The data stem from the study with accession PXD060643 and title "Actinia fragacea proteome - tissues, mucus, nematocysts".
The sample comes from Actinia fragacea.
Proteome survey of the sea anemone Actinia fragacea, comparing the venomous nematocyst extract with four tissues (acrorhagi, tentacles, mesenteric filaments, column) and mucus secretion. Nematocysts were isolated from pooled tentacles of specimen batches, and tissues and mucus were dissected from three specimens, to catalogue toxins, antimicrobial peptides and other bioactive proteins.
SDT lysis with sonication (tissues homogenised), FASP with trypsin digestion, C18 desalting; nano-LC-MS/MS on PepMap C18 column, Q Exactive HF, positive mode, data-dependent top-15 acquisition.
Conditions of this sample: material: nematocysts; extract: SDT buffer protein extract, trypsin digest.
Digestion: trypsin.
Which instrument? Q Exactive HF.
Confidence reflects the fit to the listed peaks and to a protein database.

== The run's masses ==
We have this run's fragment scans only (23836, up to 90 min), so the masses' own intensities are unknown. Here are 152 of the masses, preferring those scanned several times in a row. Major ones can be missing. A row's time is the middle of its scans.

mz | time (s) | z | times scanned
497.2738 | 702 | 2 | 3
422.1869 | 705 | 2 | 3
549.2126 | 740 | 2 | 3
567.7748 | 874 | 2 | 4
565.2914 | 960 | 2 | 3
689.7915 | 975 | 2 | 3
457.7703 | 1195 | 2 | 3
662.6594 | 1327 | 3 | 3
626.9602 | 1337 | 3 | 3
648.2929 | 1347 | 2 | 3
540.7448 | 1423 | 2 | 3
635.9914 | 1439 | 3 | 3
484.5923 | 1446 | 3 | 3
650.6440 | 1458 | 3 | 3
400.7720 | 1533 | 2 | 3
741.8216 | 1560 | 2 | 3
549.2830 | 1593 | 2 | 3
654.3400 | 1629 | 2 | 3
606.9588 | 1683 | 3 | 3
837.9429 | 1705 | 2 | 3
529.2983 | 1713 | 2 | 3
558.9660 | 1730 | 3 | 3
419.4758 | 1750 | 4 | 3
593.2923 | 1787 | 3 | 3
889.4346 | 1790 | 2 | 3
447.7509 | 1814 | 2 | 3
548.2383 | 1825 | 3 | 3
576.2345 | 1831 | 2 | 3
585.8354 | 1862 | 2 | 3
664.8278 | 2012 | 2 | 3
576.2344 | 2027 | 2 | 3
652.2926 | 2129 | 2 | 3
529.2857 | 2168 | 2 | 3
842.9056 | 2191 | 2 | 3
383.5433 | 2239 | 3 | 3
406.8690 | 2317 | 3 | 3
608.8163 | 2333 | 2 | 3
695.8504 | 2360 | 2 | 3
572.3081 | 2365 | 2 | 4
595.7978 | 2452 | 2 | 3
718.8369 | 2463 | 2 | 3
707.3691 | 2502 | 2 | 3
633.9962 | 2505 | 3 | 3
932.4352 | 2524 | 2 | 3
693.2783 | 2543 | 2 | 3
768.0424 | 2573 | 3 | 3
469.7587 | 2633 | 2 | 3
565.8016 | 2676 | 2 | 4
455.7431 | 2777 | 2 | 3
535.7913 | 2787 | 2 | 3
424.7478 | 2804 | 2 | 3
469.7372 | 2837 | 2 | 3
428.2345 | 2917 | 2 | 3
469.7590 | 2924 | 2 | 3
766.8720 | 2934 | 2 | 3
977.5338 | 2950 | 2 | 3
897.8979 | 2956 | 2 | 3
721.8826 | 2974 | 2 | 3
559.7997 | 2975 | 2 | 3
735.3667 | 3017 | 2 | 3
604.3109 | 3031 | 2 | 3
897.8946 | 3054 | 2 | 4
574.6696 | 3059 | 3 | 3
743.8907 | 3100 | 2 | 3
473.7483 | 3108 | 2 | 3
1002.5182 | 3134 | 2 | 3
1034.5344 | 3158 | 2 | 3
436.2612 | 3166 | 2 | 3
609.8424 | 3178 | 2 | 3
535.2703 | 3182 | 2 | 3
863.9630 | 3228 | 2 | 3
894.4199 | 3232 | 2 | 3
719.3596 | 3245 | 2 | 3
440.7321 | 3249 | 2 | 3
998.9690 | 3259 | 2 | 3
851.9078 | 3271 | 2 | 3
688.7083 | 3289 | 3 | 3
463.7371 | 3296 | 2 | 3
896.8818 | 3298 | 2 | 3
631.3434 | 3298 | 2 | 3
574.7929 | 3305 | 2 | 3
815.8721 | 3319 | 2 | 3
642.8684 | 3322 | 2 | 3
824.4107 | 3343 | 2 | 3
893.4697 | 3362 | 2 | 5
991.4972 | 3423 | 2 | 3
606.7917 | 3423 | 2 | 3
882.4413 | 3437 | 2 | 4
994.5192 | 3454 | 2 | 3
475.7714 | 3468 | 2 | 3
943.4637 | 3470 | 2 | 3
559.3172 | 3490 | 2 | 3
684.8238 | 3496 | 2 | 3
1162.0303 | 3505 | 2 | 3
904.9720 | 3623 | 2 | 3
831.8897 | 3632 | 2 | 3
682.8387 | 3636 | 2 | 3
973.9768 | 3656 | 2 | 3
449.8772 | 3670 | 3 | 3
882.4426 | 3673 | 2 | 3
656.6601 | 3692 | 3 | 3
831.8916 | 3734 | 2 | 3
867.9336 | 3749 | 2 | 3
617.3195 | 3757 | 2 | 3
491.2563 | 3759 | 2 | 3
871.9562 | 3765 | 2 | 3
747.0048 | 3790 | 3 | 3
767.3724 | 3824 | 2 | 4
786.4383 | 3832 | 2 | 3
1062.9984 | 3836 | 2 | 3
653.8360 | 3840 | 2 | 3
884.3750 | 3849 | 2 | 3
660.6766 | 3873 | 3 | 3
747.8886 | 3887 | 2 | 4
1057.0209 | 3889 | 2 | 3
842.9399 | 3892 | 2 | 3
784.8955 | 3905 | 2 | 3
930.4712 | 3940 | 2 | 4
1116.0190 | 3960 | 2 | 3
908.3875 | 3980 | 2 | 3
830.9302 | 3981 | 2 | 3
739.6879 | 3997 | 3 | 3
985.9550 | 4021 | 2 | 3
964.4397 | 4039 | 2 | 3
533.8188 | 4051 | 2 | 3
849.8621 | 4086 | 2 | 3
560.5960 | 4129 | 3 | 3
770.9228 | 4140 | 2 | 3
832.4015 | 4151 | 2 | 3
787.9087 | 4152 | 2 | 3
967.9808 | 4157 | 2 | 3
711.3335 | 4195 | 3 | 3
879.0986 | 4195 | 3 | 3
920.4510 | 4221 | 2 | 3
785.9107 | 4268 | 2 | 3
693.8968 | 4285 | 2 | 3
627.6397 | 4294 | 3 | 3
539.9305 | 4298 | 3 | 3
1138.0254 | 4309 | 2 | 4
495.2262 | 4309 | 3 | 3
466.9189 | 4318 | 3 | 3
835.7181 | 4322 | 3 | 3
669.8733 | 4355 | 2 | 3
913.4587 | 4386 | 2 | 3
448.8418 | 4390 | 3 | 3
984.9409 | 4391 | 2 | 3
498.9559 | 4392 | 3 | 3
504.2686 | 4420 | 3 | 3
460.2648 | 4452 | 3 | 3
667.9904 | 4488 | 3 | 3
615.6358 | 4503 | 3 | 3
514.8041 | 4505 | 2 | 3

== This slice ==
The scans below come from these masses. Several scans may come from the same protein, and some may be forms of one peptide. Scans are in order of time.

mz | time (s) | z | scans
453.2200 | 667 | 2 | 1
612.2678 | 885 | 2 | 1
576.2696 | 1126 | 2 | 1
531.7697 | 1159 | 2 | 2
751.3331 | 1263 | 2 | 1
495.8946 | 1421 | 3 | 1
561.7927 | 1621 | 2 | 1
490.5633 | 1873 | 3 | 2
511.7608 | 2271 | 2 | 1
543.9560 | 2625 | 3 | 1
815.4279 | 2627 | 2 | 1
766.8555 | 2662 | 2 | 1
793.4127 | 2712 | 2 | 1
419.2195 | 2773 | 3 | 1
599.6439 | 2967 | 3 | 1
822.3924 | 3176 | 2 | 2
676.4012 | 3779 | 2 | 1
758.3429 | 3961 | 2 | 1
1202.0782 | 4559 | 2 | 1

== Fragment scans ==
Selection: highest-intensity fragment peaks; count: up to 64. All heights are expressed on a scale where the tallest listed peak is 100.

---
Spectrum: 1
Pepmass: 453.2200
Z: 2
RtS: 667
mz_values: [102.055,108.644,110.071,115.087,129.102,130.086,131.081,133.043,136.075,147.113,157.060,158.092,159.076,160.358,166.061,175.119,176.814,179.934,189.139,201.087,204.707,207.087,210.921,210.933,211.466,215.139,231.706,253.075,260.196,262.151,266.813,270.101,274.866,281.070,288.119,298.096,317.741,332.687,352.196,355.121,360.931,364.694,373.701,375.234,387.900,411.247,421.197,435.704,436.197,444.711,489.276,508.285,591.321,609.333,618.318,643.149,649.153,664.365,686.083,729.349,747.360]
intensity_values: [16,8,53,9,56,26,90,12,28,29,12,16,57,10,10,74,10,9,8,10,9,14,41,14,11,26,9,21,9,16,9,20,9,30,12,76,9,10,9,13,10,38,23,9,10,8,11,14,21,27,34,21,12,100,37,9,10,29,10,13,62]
Plausible peptides: {"SAEENLSR": 0.99}
Interpreted peaks:
imm E: 102.055
a2: 131.081
y1-NH3: 158.092
b2: 159.076
y1: 175.119
y2: 262.151
b3: 288.119
y3: 375.234
y4: 489.276
y5: 618.318
y6-H2O: 729.349
y6: 747.360

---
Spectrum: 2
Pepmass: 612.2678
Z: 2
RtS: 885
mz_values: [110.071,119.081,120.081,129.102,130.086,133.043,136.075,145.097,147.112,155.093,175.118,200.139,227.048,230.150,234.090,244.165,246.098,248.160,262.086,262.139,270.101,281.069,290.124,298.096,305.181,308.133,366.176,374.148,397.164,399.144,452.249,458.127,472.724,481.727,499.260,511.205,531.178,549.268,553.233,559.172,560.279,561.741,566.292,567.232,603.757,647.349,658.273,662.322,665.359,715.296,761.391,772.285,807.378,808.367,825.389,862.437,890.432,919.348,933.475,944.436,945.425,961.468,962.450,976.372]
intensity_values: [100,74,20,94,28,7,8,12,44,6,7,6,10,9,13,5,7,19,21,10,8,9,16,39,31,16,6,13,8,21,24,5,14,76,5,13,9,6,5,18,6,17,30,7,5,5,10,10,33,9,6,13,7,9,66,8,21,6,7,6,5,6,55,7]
Plausible peptides: {"TC[+57.0215]HC[+57.0215]VNFGTK": 0.99}
Interpreted peaks:
imm H: 110.071
imm F: 120.081
y1-H2O: 129.102
y1-NH3: 130.086
imm C(cam): 133.043
y1: 147.112
y2-H2O: 230.150
a2: 234.090
y2: 248.160
b2: 262.086
C[+57.0215]H-CO internal: 270.101
C[+57.0215]H internal: 298.096
y3: 305.181
C[+57.0215]VN internal: 374.148
HC[+57.0215]V internal: 397.164
b3: 399.144
y4: 452.249
C[+57.0215]HC[+57.0215] internal: 458.127
y8-H2O 2+: 472.724
y8 2+: 481.727
HC[+57.0215]VN internal: 511.205
a4: 531.178
y5-NH3: 549.268
y9-NH3 2+: 553.233
b4: 559.172
y9 2+: 561.741
y5: 566.292
precursor-NH3 2+: 603.757
y6-H2O: 647.349
y6: 665.359
b6: 772.285
y7-H2O: 807.378
y7-NH3: 808.367
y7: 825.389
b7: 919.348
y8-H2O: 944.436
y8-NH3: 945.425
y8: 962.450
b8: 976.372

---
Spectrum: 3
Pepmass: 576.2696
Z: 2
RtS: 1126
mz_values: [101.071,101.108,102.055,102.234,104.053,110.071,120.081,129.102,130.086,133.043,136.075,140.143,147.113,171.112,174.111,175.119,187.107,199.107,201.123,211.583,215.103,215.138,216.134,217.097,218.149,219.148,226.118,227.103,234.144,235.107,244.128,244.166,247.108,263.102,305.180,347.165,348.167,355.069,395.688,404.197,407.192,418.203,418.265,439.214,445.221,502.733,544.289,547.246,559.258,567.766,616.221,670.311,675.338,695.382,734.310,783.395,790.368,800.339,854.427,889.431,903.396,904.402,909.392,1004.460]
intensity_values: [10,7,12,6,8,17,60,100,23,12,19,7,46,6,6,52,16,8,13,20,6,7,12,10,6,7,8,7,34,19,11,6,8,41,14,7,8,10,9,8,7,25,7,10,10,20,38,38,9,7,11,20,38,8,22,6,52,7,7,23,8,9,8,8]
Plausible peptides: {"FDVDKEAGDR": 0.99}
Interpreted peaks:
imm K: 101.108
imm E: 102.055
imm F: 120.081
y1: 175.119
a2: 235.107
b2: 263.102
y3: 347.165
y7 2+: 395.688
y4: 418.203
y8 2+: 445.221
y9 2+: 502.733
y5: 547.246
y6: 675.338
y7: 790.368
y8: 889.431
y9: 1004.460

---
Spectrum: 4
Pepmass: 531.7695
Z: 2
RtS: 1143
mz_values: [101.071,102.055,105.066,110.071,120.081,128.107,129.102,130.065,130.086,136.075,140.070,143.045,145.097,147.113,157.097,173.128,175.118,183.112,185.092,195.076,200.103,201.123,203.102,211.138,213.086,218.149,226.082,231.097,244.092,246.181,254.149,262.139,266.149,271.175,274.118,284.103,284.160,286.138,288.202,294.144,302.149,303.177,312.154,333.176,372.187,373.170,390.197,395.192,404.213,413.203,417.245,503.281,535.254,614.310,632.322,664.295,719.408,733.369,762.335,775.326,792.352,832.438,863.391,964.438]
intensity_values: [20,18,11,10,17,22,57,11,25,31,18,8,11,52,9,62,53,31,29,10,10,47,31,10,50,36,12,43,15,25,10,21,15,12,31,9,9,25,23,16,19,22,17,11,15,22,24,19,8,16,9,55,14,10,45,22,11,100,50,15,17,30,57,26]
Plausible peptides: {"ETVTEIQDK": 0.99}
Interpreted peaks:
imm Q: 101.071
a1: 102.055
y1-H2O: 129.102
y1-NH3: 130.086
y1: 147.113
a2: 203.102
b2-H2O: 213.086
b2: 231.097
y2: 262.139
b3-H2O: 312.154
y3-H2O: 372.187
y3-NH3: 373.170
y3: 390.197
b4-H2O: 413.203
y4: 503.281
y5-H2O: 614.310
y5: 632.322
y6: 733.369
y7: 832.438

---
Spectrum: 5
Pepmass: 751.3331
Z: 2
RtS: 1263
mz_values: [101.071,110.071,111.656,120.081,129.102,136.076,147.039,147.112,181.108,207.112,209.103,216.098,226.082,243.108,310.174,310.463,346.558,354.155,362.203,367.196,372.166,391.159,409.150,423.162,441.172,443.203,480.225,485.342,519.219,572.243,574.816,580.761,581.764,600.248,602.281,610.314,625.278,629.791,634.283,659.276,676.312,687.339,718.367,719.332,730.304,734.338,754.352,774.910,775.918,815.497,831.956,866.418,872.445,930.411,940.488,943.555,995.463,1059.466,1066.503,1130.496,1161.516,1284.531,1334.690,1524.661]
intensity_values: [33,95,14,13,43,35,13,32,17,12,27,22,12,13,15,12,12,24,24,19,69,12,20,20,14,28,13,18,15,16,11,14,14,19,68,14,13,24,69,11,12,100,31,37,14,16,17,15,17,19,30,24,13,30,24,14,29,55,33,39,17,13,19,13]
Plausible peptides: {"AYHAESISM[+15.9949]EGYK": 0.99}
Interpreted peaks:
imm H: 110.071
y1-H2O: 129.102
imm Y: 136.076
y1: 147.112
a2: 207.112
y2: 310.174
b3-H2O: 354.155
y3: 367.196
b3: 372.166
b4: 443.203
b5: 572.243
y11-CH4SO 2+: 602.281
y11-H2O 2+: 625.278
y11 2+: 634.283
b6: 659.276
precursor-CH4SO 2+: 719.332
y6: 730.304
b7-H2O: 754.352
y8-CH4SO: 866.418
y8: 930.411
y9-CH4SO: 995.463
y9: 1059.466
y10-CH4SO: 1066.503
y10: 1130.496

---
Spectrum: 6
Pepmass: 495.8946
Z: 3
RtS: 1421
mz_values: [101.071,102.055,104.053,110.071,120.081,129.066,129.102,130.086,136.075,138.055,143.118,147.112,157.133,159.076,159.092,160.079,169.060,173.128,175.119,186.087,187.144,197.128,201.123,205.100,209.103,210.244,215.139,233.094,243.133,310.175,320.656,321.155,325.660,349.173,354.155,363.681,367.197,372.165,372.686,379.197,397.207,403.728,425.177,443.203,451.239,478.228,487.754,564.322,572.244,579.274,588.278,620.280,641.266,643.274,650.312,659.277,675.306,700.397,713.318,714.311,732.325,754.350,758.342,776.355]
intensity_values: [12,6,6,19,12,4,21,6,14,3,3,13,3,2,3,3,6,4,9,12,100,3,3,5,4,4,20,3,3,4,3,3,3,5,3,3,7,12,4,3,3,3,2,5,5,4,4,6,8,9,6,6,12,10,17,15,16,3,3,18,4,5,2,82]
Plausible peptides: {"AYHAESIAM[+15.9949]EGYK": 0.85, "AYHAESISMEGYK": 0.10}
Interpreted peaks (best match):
imm E: 102.055
imm M: 104.053
imm H: 110.071
y1-H2O: 129.102
y1-NH3: 130.086
imm Y: 136.075
y1: 147.112
y2: 310.175
b3-H2O: 354.155
y3: 367.197
b3: 372.165
HAES internal: 425.177
b4: 443.203
y4-H2O: 478.228
b5: 572.244
y5-CH4SO: 579.274
b6-H2O: 641.266
y5: 643.274
y6-CH4SO: 650.312
b6: 659.277
y6: 714.311
b7-H2O: 754.350

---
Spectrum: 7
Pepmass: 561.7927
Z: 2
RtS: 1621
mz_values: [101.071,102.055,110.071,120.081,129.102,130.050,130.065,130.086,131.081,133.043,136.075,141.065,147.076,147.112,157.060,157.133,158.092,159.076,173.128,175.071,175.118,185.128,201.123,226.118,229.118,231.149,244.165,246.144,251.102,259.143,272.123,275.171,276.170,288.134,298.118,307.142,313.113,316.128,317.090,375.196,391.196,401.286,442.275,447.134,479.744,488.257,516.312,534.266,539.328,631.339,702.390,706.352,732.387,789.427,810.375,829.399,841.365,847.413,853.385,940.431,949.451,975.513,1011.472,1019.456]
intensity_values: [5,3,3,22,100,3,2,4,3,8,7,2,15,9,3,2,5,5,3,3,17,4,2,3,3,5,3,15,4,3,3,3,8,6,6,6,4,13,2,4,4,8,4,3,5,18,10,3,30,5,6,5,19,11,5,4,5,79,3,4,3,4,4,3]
Plausible peptides: {"FKDTDDIIR": 0.99}
Interpreted peaks:
imm F: 120.081
y1-NH3: 158.092
y1: 175.118
b2-NH3: 259.143
b2: 276.170
b3: 391.196
y3: 401.286
DTDD internal: 447.134
y8-NH3 2+: 479.744
y8 2+: 488.257
y4: 516.312
y5: 631.339
y6: 732.387
y7-H2O: 829.399
y7: 847.413
y8: 975.513

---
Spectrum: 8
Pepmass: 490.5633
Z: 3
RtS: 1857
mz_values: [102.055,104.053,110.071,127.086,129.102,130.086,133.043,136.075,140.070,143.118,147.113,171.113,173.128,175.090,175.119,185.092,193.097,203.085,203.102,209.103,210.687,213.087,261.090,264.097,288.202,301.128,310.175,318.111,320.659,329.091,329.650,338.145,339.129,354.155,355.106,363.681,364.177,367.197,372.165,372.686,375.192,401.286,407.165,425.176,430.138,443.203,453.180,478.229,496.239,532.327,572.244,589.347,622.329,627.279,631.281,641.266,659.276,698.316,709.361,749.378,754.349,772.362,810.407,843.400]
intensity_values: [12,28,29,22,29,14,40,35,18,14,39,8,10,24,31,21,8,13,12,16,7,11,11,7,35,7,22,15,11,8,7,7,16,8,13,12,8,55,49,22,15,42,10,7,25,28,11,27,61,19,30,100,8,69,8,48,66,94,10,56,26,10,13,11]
Against scan 6, the neutral mass is about 15.99 Da lighter. Shared peaks include that scan's b3, b4, b5, b6, y1, y2 and y3. Shifted by that mass: scan 6's y5 to 627.279, y6 to 698.316.
Plausible peptides: {"AYHAESIAMEGYK": 0.99}
Interpreted peaks:
imm E: 102.055
imm M: 104.053
imm H: 110.071
y1-H2O: 129.102
y1-NH3: 130.086
imm Y: 136.075
y1: 147.113
AM-CO internal: 175.090
AM internal: 203.085
HA internal: 209.103
ME internal: 261.090
YH internal: 301.128
y2: 310.175
MEG internal: 318.111
HAE internal: 338.145
b3-H2O: 354.155
y3: 367.197
b3: 372.165
HAES internal: 425.176
b4: 443.203
y4-H2O: 478.229
y4: 496.239
b5: 572.244
y5: 627.279
a6: 631.281
b6-H2O: 641.266
b6: 659.276
y6: 698.316
b7-H2O: 754.349
b7: 772.362
b8: 843.400
Looks chimeric with: ETC[+57.0215]GMILR, 2+, precursor 490.24. Ions: y1 175.119, y2 288.202, y3 401.286, y4 532.327, y5 589.347, y6 749.378

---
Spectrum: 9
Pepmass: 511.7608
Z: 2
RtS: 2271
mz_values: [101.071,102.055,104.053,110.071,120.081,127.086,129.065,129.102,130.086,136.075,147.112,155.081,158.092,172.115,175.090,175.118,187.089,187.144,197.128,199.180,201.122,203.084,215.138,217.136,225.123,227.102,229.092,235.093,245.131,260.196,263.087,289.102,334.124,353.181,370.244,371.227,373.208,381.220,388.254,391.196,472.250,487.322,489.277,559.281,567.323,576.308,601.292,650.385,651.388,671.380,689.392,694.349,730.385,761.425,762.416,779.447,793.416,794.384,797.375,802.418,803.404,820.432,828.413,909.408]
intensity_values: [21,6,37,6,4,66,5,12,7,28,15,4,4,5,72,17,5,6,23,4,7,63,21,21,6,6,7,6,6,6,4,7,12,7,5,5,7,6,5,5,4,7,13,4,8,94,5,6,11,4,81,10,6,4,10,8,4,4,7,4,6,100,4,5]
Plausible peptides: {"AMMLSNSLR": 0.99}
Interpreted peaks:
imm M: 104.053
y1-NH3: 158.092
a2: 175.090
y1: 175.118
LS internal: 201.122
b2: 203.084
ML-CO internal: 217.136
MM-CO internal: 235.093
ML internal: 245.131
MM internal: 263.087
b3: 334.124
y4-NH3: 472.250
y4: 489.277
y5-NH3: 559.281
y5: 576.308
y6-H2O: 671.380
y6: 689.392
y7-H2O: 802.418
y7-NH3: 803.404
y7: 820.432

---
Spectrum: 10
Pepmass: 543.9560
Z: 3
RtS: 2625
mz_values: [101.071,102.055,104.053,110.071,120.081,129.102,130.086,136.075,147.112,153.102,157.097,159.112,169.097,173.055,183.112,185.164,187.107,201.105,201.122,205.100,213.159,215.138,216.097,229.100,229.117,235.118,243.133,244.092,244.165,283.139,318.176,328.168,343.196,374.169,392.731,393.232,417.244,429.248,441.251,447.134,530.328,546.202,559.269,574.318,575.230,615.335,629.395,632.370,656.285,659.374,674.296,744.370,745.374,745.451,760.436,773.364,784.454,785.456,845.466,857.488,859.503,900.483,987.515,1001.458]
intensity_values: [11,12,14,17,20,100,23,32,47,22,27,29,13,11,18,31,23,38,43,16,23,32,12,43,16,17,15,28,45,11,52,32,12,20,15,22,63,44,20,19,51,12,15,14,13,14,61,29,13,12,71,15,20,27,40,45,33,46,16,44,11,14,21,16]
Plausible peptides: {"VKDTDDVPMVLVGNK": 0.99}
Interpreted peaks:
imm M: 104.053
y1-H2O: 129.102
y1-NH3: 130.086
y1: 147.112
y3: 318.176
VPM internal: 328.168
b3: 343.196
y4: 417.244
y8 2+: 429.248
PMVL internal: 441.251
DTDD internal: 447.134
y5: 530.328
b5: 559.269
y6: 629.395
b6-H2O: 656.285
b6: 674.296
a7: 745.374
y7: 760.436
b7: 773.364
y8: 857.488
b9: 1001.458

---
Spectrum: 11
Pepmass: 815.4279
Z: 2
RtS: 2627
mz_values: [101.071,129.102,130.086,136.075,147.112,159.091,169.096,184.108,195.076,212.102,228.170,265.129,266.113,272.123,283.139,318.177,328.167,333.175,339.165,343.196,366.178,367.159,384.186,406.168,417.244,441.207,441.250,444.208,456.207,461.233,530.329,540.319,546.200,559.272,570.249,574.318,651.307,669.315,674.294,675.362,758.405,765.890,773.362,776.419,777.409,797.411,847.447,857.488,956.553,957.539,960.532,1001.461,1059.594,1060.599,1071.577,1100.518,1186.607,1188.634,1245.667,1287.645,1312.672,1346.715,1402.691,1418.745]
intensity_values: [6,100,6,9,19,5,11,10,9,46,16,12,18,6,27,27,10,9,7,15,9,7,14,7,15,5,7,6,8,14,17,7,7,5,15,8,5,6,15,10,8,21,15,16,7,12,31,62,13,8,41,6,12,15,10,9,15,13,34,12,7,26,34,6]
The same neutral mass as scan 10, at another charge and at about the same time. Recurring here: scan 10's b6, b7, b9, y1, y3, y4, y5 and y8.
Plausible peptides: {"VKDTDDVPMVLVGNK": 0.99}
Interpreted peaks:
y1-H2O: 129.102
y1-NH3: 130.086
y1: 147.112
b2: 228.170
y3: 318.177
VPM internal: 328.167
b3: 343.196
y4: 417.244
PMVL internal: 441.250
y5: 530.329
PMVLV internal: 540.319
b5: 559.272
b6: 674.294
y14 2+: 765.890
b7: 773.362
y8: 857.488
y9: 956.553
b9: 1001.461
y10: 1071.577
b10: 1100.518
y11: 1186.607
y12: 1287.645
b12: 1312.672
y13: 1402.691

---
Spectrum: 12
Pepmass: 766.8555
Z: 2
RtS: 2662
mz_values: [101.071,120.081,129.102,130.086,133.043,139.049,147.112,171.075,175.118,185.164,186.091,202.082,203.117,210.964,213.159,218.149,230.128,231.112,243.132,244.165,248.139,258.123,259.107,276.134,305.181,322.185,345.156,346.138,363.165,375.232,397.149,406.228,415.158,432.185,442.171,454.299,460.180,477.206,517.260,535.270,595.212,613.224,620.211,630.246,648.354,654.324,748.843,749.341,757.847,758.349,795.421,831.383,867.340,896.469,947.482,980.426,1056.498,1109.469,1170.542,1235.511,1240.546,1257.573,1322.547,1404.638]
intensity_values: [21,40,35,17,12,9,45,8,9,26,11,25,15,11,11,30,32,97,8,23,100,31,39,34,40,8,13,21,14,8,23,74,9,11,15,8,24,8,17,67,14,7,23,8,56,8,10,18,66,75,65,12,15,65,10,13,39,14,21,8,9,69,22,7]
Plausible peptides: {"QFSNC[+57.0215]TFLETSAK": 0.99}
Interpreted peaks:
a1: 101.071
imm F: 120.081
y1-H2O: 129.102
y1-NH3: 130.086
imm C(cam): 133.043
y1: 147.112
SN internal: 202.082
y2: 218.149
LE internal: 243.132
a2: 248.139
b2-H2O: 258.123
b2-NH3: 259.107
b2: 276.134
y3: 305.181
b3-H2O: 345.156
b3-NH3: 346.138
b3: 363.165
y4: 406.228
b4-NH3: 460.180
b4: 477.206
y5-H2O: 517.260
y5: 535.270
b5-NH3: 620.211
y6: 648.354
precursor-H2O 2+: 757.847
precursor-H2O 2+ M+1: 758.349
y7: 795.421
b7-H2O: 867.340
y8: 896.469
b8-H2O: 980.426
y9: 1056.498
b9-H2O: 1109.469
y10: 1170.542
y11-NH3: 1240.546
y11: 1257.573
y12: 1404.638

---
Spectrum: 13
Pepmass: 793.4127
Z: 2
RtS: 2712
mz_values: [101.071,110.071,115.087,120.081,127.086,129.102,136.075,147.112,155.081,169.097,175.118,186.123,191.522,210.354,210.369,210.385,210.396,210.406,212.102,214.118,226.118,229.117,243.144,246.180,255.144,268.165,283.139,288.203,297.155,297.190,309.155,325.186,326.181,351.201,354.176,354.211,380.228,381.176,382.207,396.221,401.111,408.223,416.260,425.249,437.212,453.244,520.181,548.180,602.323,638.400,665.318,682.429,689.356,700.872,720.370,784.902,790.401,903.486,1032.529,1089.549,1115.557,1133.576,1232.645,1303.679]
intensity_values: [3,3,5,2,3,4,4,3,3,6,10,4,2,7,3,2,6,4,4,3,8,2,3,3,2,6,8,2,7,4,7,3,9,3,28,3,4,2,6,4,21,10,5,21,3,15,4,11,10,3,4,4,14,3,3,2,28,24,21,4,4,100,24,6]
Plausible peptides: {"AGGPAVTELTSGEQLR": 0.99}
Interpreted peaks:
a2: 101.071
GP-CO internal: 127.086
GP internal: 155.081
PA internal: 169.097
y1: 175.118
GGP internal: 212.102
GPA internal: 226.118
a4: 255.144
PAV internal: 268.165
b4: 283.139
y2: 288.203
GPAV internal: 325.186
a5: 326.181
b5: 354.176
y3: 416.260
a6: 425.249
b6: 453.244
y5: 602.323
b8-H2O: 665.318
y6: 689.356
y13 2+: 700.872
y14-H2O 2+: 720.370
precursor-NH3 2+: 784.902
y7: 790.401
y8: 903.486
y9: 1032.529
y10-H2O: 1115.557
y10: 1133.576
y11: 1232.645
y12: 1303.679

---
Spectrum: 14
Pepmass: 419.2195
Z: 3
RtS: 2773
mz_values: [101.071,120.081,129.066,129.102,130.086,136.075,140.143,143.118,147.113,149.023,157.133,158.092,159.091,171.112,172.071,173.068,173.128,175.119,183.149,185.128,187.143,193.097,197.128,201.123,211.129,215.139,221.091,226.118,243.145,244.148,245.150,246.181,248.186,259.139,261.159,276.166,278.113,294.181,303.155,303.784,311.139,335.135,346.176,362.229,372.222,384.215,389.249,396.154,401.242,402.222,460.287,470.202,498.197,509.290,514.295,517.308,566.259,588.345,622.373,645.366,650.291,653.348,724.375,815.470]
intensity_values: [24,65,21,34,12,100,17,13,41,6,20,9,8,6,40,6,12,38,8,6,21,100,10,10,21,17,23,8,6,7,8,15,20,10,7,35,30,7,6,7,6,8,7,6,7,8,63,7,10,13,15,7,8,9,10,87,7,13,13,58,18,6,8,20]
Plausible peptides: {"GYGYGLGAGALTR": 0.99}
Interpreted peaks:
GA-CO internal: 101.071
GA internal: 129.066
imm Y: 136.075
GL-CO internal: 143.118
AL-CO internal: 157.133
y1-NH3: 158.092
GL internal: 171.112
y1: 175.119
AL internal: 185.128
LT-CO internal: 187.143
a2: 193.097
LT-H2O internal: 197.128
LT internal: 215.139
b2: 221.091
y2-NH3: 259.139
y2: 276.166
b3: 278.113
y3-NH3: 372.222
y3: 389.249
y4: 460.287
a5: 470.202
b5: 498.197
y5: 517.308
y6: 588.345
y7: 645.366
b7-H2O: 650.291
y9: 815.470

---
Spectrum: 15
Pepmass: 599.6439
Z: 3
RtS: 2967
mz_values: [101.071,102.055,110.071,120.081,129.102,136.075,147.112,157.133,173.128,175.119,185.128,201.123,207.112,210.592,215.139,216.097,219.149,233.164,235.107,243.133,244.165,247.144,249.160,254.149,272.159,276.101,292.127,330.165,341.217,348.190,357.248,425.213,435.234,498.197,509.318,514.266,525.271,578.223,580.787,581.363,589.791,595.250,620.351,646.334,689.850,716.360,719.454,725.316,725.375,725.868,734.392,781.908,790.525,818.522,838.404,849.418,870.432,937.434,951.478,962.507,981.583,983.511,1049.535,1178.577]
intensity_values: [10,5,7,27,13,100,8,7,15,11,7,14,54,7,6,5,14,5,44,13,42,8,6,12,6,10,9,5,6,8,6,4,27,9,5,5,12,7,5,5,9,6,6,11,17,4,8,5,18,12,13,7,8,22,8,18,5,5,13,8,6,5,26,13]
Plausible peptides: {"AYIASLESLDNGKPYR": 0.99}
Interpreted peaks:
imm E: 102.055
imm Y: 136.075
IA-CO internal: 157.133
SL-CO internal: 173.128
y1: 175.119
IA internal: 185.128
SL internal: 201.123
a2: 207.112
LE-CO internal: 215.139
b2: 235.107
LE internal: 243.133
IAS-H2O internal: 254.149
IAS internal: 272.159
SLE internal: 330.165
b3: 348.190
y7 2+: 425.213
y3: 435.234
y9 2+: 525.271
y10-H2O 2+: 580.787
y10 2+: 589.791
y5: 620.351
y11 2+: 646.334
y12 2+: 689.850
y13-H2O 2+: 716.360
y13 2+: 725.375
y6: 734.392
y14 2+: 781.908
y7: 849.418
y8: 962.507
y9: 1049.535
y10: 1178.577

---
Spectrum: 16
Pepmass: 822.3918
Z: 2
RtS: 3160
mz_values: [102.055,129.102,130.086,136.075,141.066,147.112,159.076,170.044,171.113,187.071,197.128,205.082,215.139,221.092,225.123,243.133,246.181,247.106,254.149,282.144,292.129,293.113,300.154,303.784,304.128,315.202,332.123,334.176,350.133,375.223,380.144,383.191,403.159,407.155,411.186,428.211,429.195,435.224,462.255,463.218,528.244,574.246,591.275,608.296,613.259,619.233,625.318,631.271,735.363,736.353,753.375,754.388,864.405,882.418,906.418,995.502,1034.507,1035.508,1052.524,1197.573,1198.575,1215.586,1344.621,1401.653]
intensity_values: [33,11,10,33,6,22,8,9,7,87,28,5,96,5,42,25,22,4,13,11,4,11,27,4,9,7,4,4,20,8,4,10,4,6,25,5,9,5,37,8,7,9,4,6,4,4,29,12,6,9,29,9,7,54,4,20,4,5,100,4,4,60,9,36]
Plausible peptides: {"ELGEYGLEQYSEVK": 0.99}
Interpreted peaks:
a1: 102.055
y1-H2O: 129.102
y1-NH3: 130.086
imm Y: 136.075
y1: 147.112
GE-CO internal: 159.076
LG internal: 171.113
GE internal: 187.071
a2: 215.139
YG internal: 221.092
b2-H2O: 225.123
b2: 243.133
y2: 246.181
b3-H2O: 282.144
QY internal: 292.129
EY internal: 293.113
b3: 300.154
GEY-H2O internal: 332.123
YGL internal: 334.176
GEY internal: 350.133
y3: 375.223
YSE internal: 380.144
GEYG internal: 407.155
b4-H2O: 411.186
GLEQ internal: 428.211
b4: 429.195
y4: 462.255
LGEY internal: 463.218
b5-H2O: 574.246
y10 2+: 608.296
y5: 625.318
b6-H2O: 631.271
y6-H2O: 735.363
y6-NH3: 736.353
y6: 753.375
y7-H2O: 864.405
y7: 882.418
y8: 995.502
y9-H2O: 1034.507
y9-H2O M+1: 1035.508
y9: 1052.524
y10-H2O: 1197.573
y10-H2O M+1: 1198.575
y10: 1215.586
y11: 1344.621
y12: 1401.653

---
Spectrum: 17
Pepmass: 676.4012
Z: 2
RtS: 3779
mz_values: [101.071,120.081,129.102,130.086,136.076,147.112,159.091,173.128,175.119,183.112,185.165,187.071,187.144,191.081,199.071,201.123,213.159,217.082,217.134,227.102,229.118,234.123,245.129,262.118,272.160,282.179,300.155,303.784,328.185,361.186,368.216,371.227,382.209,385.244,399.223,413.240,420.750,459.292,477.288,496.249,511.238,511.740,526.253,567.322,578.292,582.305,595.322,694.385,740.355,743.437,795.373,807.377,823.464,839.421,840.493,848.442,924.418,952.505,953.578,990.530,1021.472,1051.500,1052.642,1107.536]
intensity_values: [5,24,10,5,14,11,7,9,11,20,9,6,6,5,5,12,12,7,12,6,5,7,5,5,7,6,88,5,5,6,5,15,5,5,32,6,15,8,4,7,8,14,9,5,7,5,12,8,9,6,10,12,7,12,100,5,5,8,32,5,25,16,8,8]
Plausible peptides: {"ADLVLPNGLNVVK": 0.99}
Interpreted peaks:
y1-H2O: 129.102
y1-NH3: 130.086
y1: 147.112
LV-CO internal: 185.165
b2: 187.071
DL-CO internal: 201.123
LV internal: 213.159
DL internal: 229.118
a3: 272.160
b3: 300.155
DLV internal: 328.185
a4: 371.227
LPNG internal: 382.209
b4: 399.223
y8 2+: 420.750
y4: 459.292
y9 2+: 477.288
PNGLN internal: 496.249
PNGLNV internal: 595.322
y7: 743.437
y8-NH3: 823.464
y8: 840.493
y9: 953.578
b10-NH3: 990.530
y10: 1052.642

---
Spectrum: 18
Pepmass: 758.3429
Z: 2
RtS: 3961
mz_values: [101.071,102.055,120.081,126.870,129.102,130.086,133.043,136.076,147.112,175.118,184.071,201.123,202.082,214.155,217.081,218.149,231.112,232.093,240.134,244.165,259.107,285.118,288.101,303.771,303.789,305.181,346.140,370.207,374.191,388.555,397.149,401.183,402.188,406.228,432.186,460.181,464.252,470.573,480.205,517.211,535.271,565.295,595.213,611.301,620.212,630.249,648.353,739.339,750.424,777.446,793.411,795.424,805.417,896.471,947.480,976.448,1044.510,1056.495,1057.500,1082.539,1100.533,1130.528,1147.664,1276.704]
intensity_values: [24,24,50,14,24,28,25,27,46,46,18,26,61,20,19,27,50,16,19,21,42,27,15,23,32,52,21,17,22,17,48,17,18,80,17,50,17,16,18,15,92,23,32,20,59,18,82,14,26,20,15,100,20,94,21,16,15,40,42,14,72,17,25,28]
Against scan 12, this peptide measures about 17.03 Da lighter. The peaks in common include that scan's y2, y3, y4, y5, y6, y7, y8 and y9. Moved by the same mass: scan 12's b2 to 259.107, b3 to 346.140, b4 to 460.181.
Plausible peptides: {"[-17.0265]-QFSNC[+57.0215]TFLETSAK": 0.99}
Interpreted peaks:
imm Q: 101.071
imm E: 102.055
imm F: 120.081
y1-H2O: 129.102
y1-NH3: 130.086
imm C(cam): 133.043
y1: 147.112
SN-H2O internal: 184.071
y2-NH3: 201.123
SN internal: 202.082
y2: 218.149
a2: 231.112
b2: 259.107
y3: 305.181
b3: 346.140
y4: 406.228
a4: 432.186
b4: 460.181
y5: 535.271
b5: 620.212
y6: 648.353
y7: 795.424
y8: 896.471
y9: 1056.495
y9 M+1: 1057.500

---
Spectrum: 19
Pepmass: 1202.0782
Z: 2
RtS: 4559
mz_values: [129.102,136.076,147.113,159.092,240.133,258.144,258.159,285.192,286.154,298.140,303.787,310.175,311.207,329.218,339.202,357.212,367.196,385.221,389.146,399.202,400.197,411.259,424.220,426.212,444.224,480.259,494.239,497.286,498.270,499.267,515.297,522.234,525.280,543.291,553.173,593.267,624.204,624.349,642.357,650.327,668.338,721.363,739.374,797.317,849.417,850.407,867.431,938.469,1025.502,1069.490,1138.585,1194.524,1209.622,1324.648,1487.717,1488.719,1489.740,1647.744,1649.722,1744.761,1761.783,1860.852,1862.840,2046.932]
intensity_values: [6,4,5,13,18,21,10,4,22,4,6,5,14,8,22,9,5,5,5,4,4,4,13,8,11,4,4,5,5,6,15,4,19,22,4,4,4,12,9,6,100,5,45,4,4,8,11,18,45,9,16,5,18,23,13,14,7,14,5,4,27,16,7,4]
Plausible peptides: {"VGTVWVNC[+57.0215]YDALSAQAPFGGYK": 0.99}
Interpreted peaks:
a2: 129.102
imm Y: 136.076
y1: 147.113
imm W: 159.092
b3-H2O: 240.133
b3: 258.144
VW-CO internal: 258.159
VW internal: 286.154
y2: 310.175
a4: 329.218
b4-H2O: 339.202
b4: 357.212
y3: 367.196
VWV internal: 385.221
WVN internal: 400.197
y4: 424.220
GTVW internal: 444.224
VWVN internal: 499.267
a5: 515.297
PFGGY internal: 522.234
b5-H2O: 525.280
b5: 543.291
NC[+57.0215]YD internal: 553.173
b6-H2O: 624.349
b6: 642.357
y6: 668.338
y7: 739.374
y8-NH3: 850.407
y8: 867.431
y9: 938.469
y10: 1025.502
y11: 1138.585
b10: 1194.524
y12: 1209.622
y13: 1324.648
y14: 1487.717
y14 M+1: 1488.719
y15: 1647.744
y16-NH3: 1744.761
y16: 1761.783
y17: 1860.852
y18: 2046.932

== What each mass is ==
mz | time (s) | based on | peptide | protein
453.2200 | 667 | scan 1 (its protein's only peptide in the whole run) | SAEENLSR | Uncharacterized protein LOC116304715 (A0A6P8IW75) (rests on one peptide)
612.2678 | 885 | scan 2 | TC[+57.0215]HC[+57.0215]VNFGTK | Cysteine and glycine-rich protein 1-like (A0A6P8IYN5)
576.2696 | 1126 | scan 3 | FDVDKEAGDR | Glycogen [starch] synthase (A0A6P8H1C4)
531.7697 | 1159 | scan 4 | ETVTEIQDK | Glycogen [starch] synthase (A0A6P8H1C4)
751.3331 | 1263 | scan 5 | AYHAESISM[+15.9949]EGYK | Cysteine and glycine-rich protein 1-like (A0A6P8IYN5)
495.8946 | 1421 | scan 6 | AYHAESIAM[+15.9949]EGYK | Cysteine and glycine-rich protein 1-like (A0A6P8IYN5)
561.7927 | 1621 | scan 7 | FKDTDDIIR | Aldehyde dehydrogenase, mitochondrial-like (A0A6P8H691)
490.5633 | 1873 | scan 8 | AYHAESIAMEGYK | Cysteine and glycine-rich protein 1-like (A0A6P8IYN5)
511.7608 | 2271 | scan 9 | AMMLSNSLR | Aldehyde dehydrogenase, mitochondrial-like (A0A6P8H691)
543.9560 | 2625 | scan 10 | VKDTDDVPMVLVGNK | small monomeric GTPase (A0A6P8HVN5)
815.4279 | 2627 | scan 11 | VKDTDDVPMVLVGNK | small monomeric GTPase (A0A6P8HVN5)
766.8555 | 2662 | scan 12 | QFSNC[+57.0215]TFLETSAK | small monomeric GTPase (A0A6P8HVN5)
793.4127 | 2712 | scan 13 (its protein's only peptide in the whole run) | AGGPAVTELTSGEQLR | Protein disulfide-isomerase TMX3-like (A0A6P8I095) (rests on one peptide)
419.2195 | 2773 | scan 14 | GYGYGLGAGALTR | Cysteine and glycine-rich protein 1-like (A0A6P8IYN5)
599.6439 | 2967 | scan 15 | AYIASLESLDNGKPYR | Aldehyde dehydrogenase, mitochondrial-like (A0A6P8H691)
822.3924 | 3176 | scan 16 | ELGEYGLEQYSEVK | Aldehyde dehydrogenase, mitochondrial-like (A0A6P8H691)
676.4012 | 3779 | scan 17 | ADLVLPNGLNVVK | Glycogen [starch] synthase (A0A6P8H1C4)
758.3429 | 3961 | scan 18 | [-17.0265]-QFSNC[+57.0215]TFLETSAK | small monomeric GTPase (A0A6P8HVN5)
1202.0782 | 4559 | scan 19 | VGTVWVNC[+57.0215]YDALSAQAPFGGYK | Aldehyde dehydrogenase, mitochondrial-like (A0A6P8H691)

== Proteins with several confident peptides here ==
- Scans 2, 5, 6, 8 and 14: 4 peptides of Cysteine and glycine-rich protein 1-like (LOC116306377, A0A6P8IYN5, Actinia tenebrosa). These scans cover residues 23-35, 66-88 and 156-168 of its 223 residues.
- Scans 3, 4 and 17: 3 peptides of Glycogen [starch] synthase (LOC116286757, A0A6P8H1C4, Actinia tenebrosa). These scans cover residues 217-226, 264-276 and 381-389 of its 660 residues.
- Scans 7, 9, 15, 16 and 19: 5 peptides of Aldehyde dehydrogenase, mitochondrial-like (LOC116289167, A0A6P8H691, Actinia tenebrosa). These scans cover residues 124-139, 434-442, 463-493 and 500-513 of its 524 residues.
- Scans 10, 11, 12 and 18: 2 peptides of small monomeric GTPase (LOC116295677, A0A6P8HVN5, Actinia tenebrosa). These scans cover residues 103-117 and 137-149 of its 184 residues.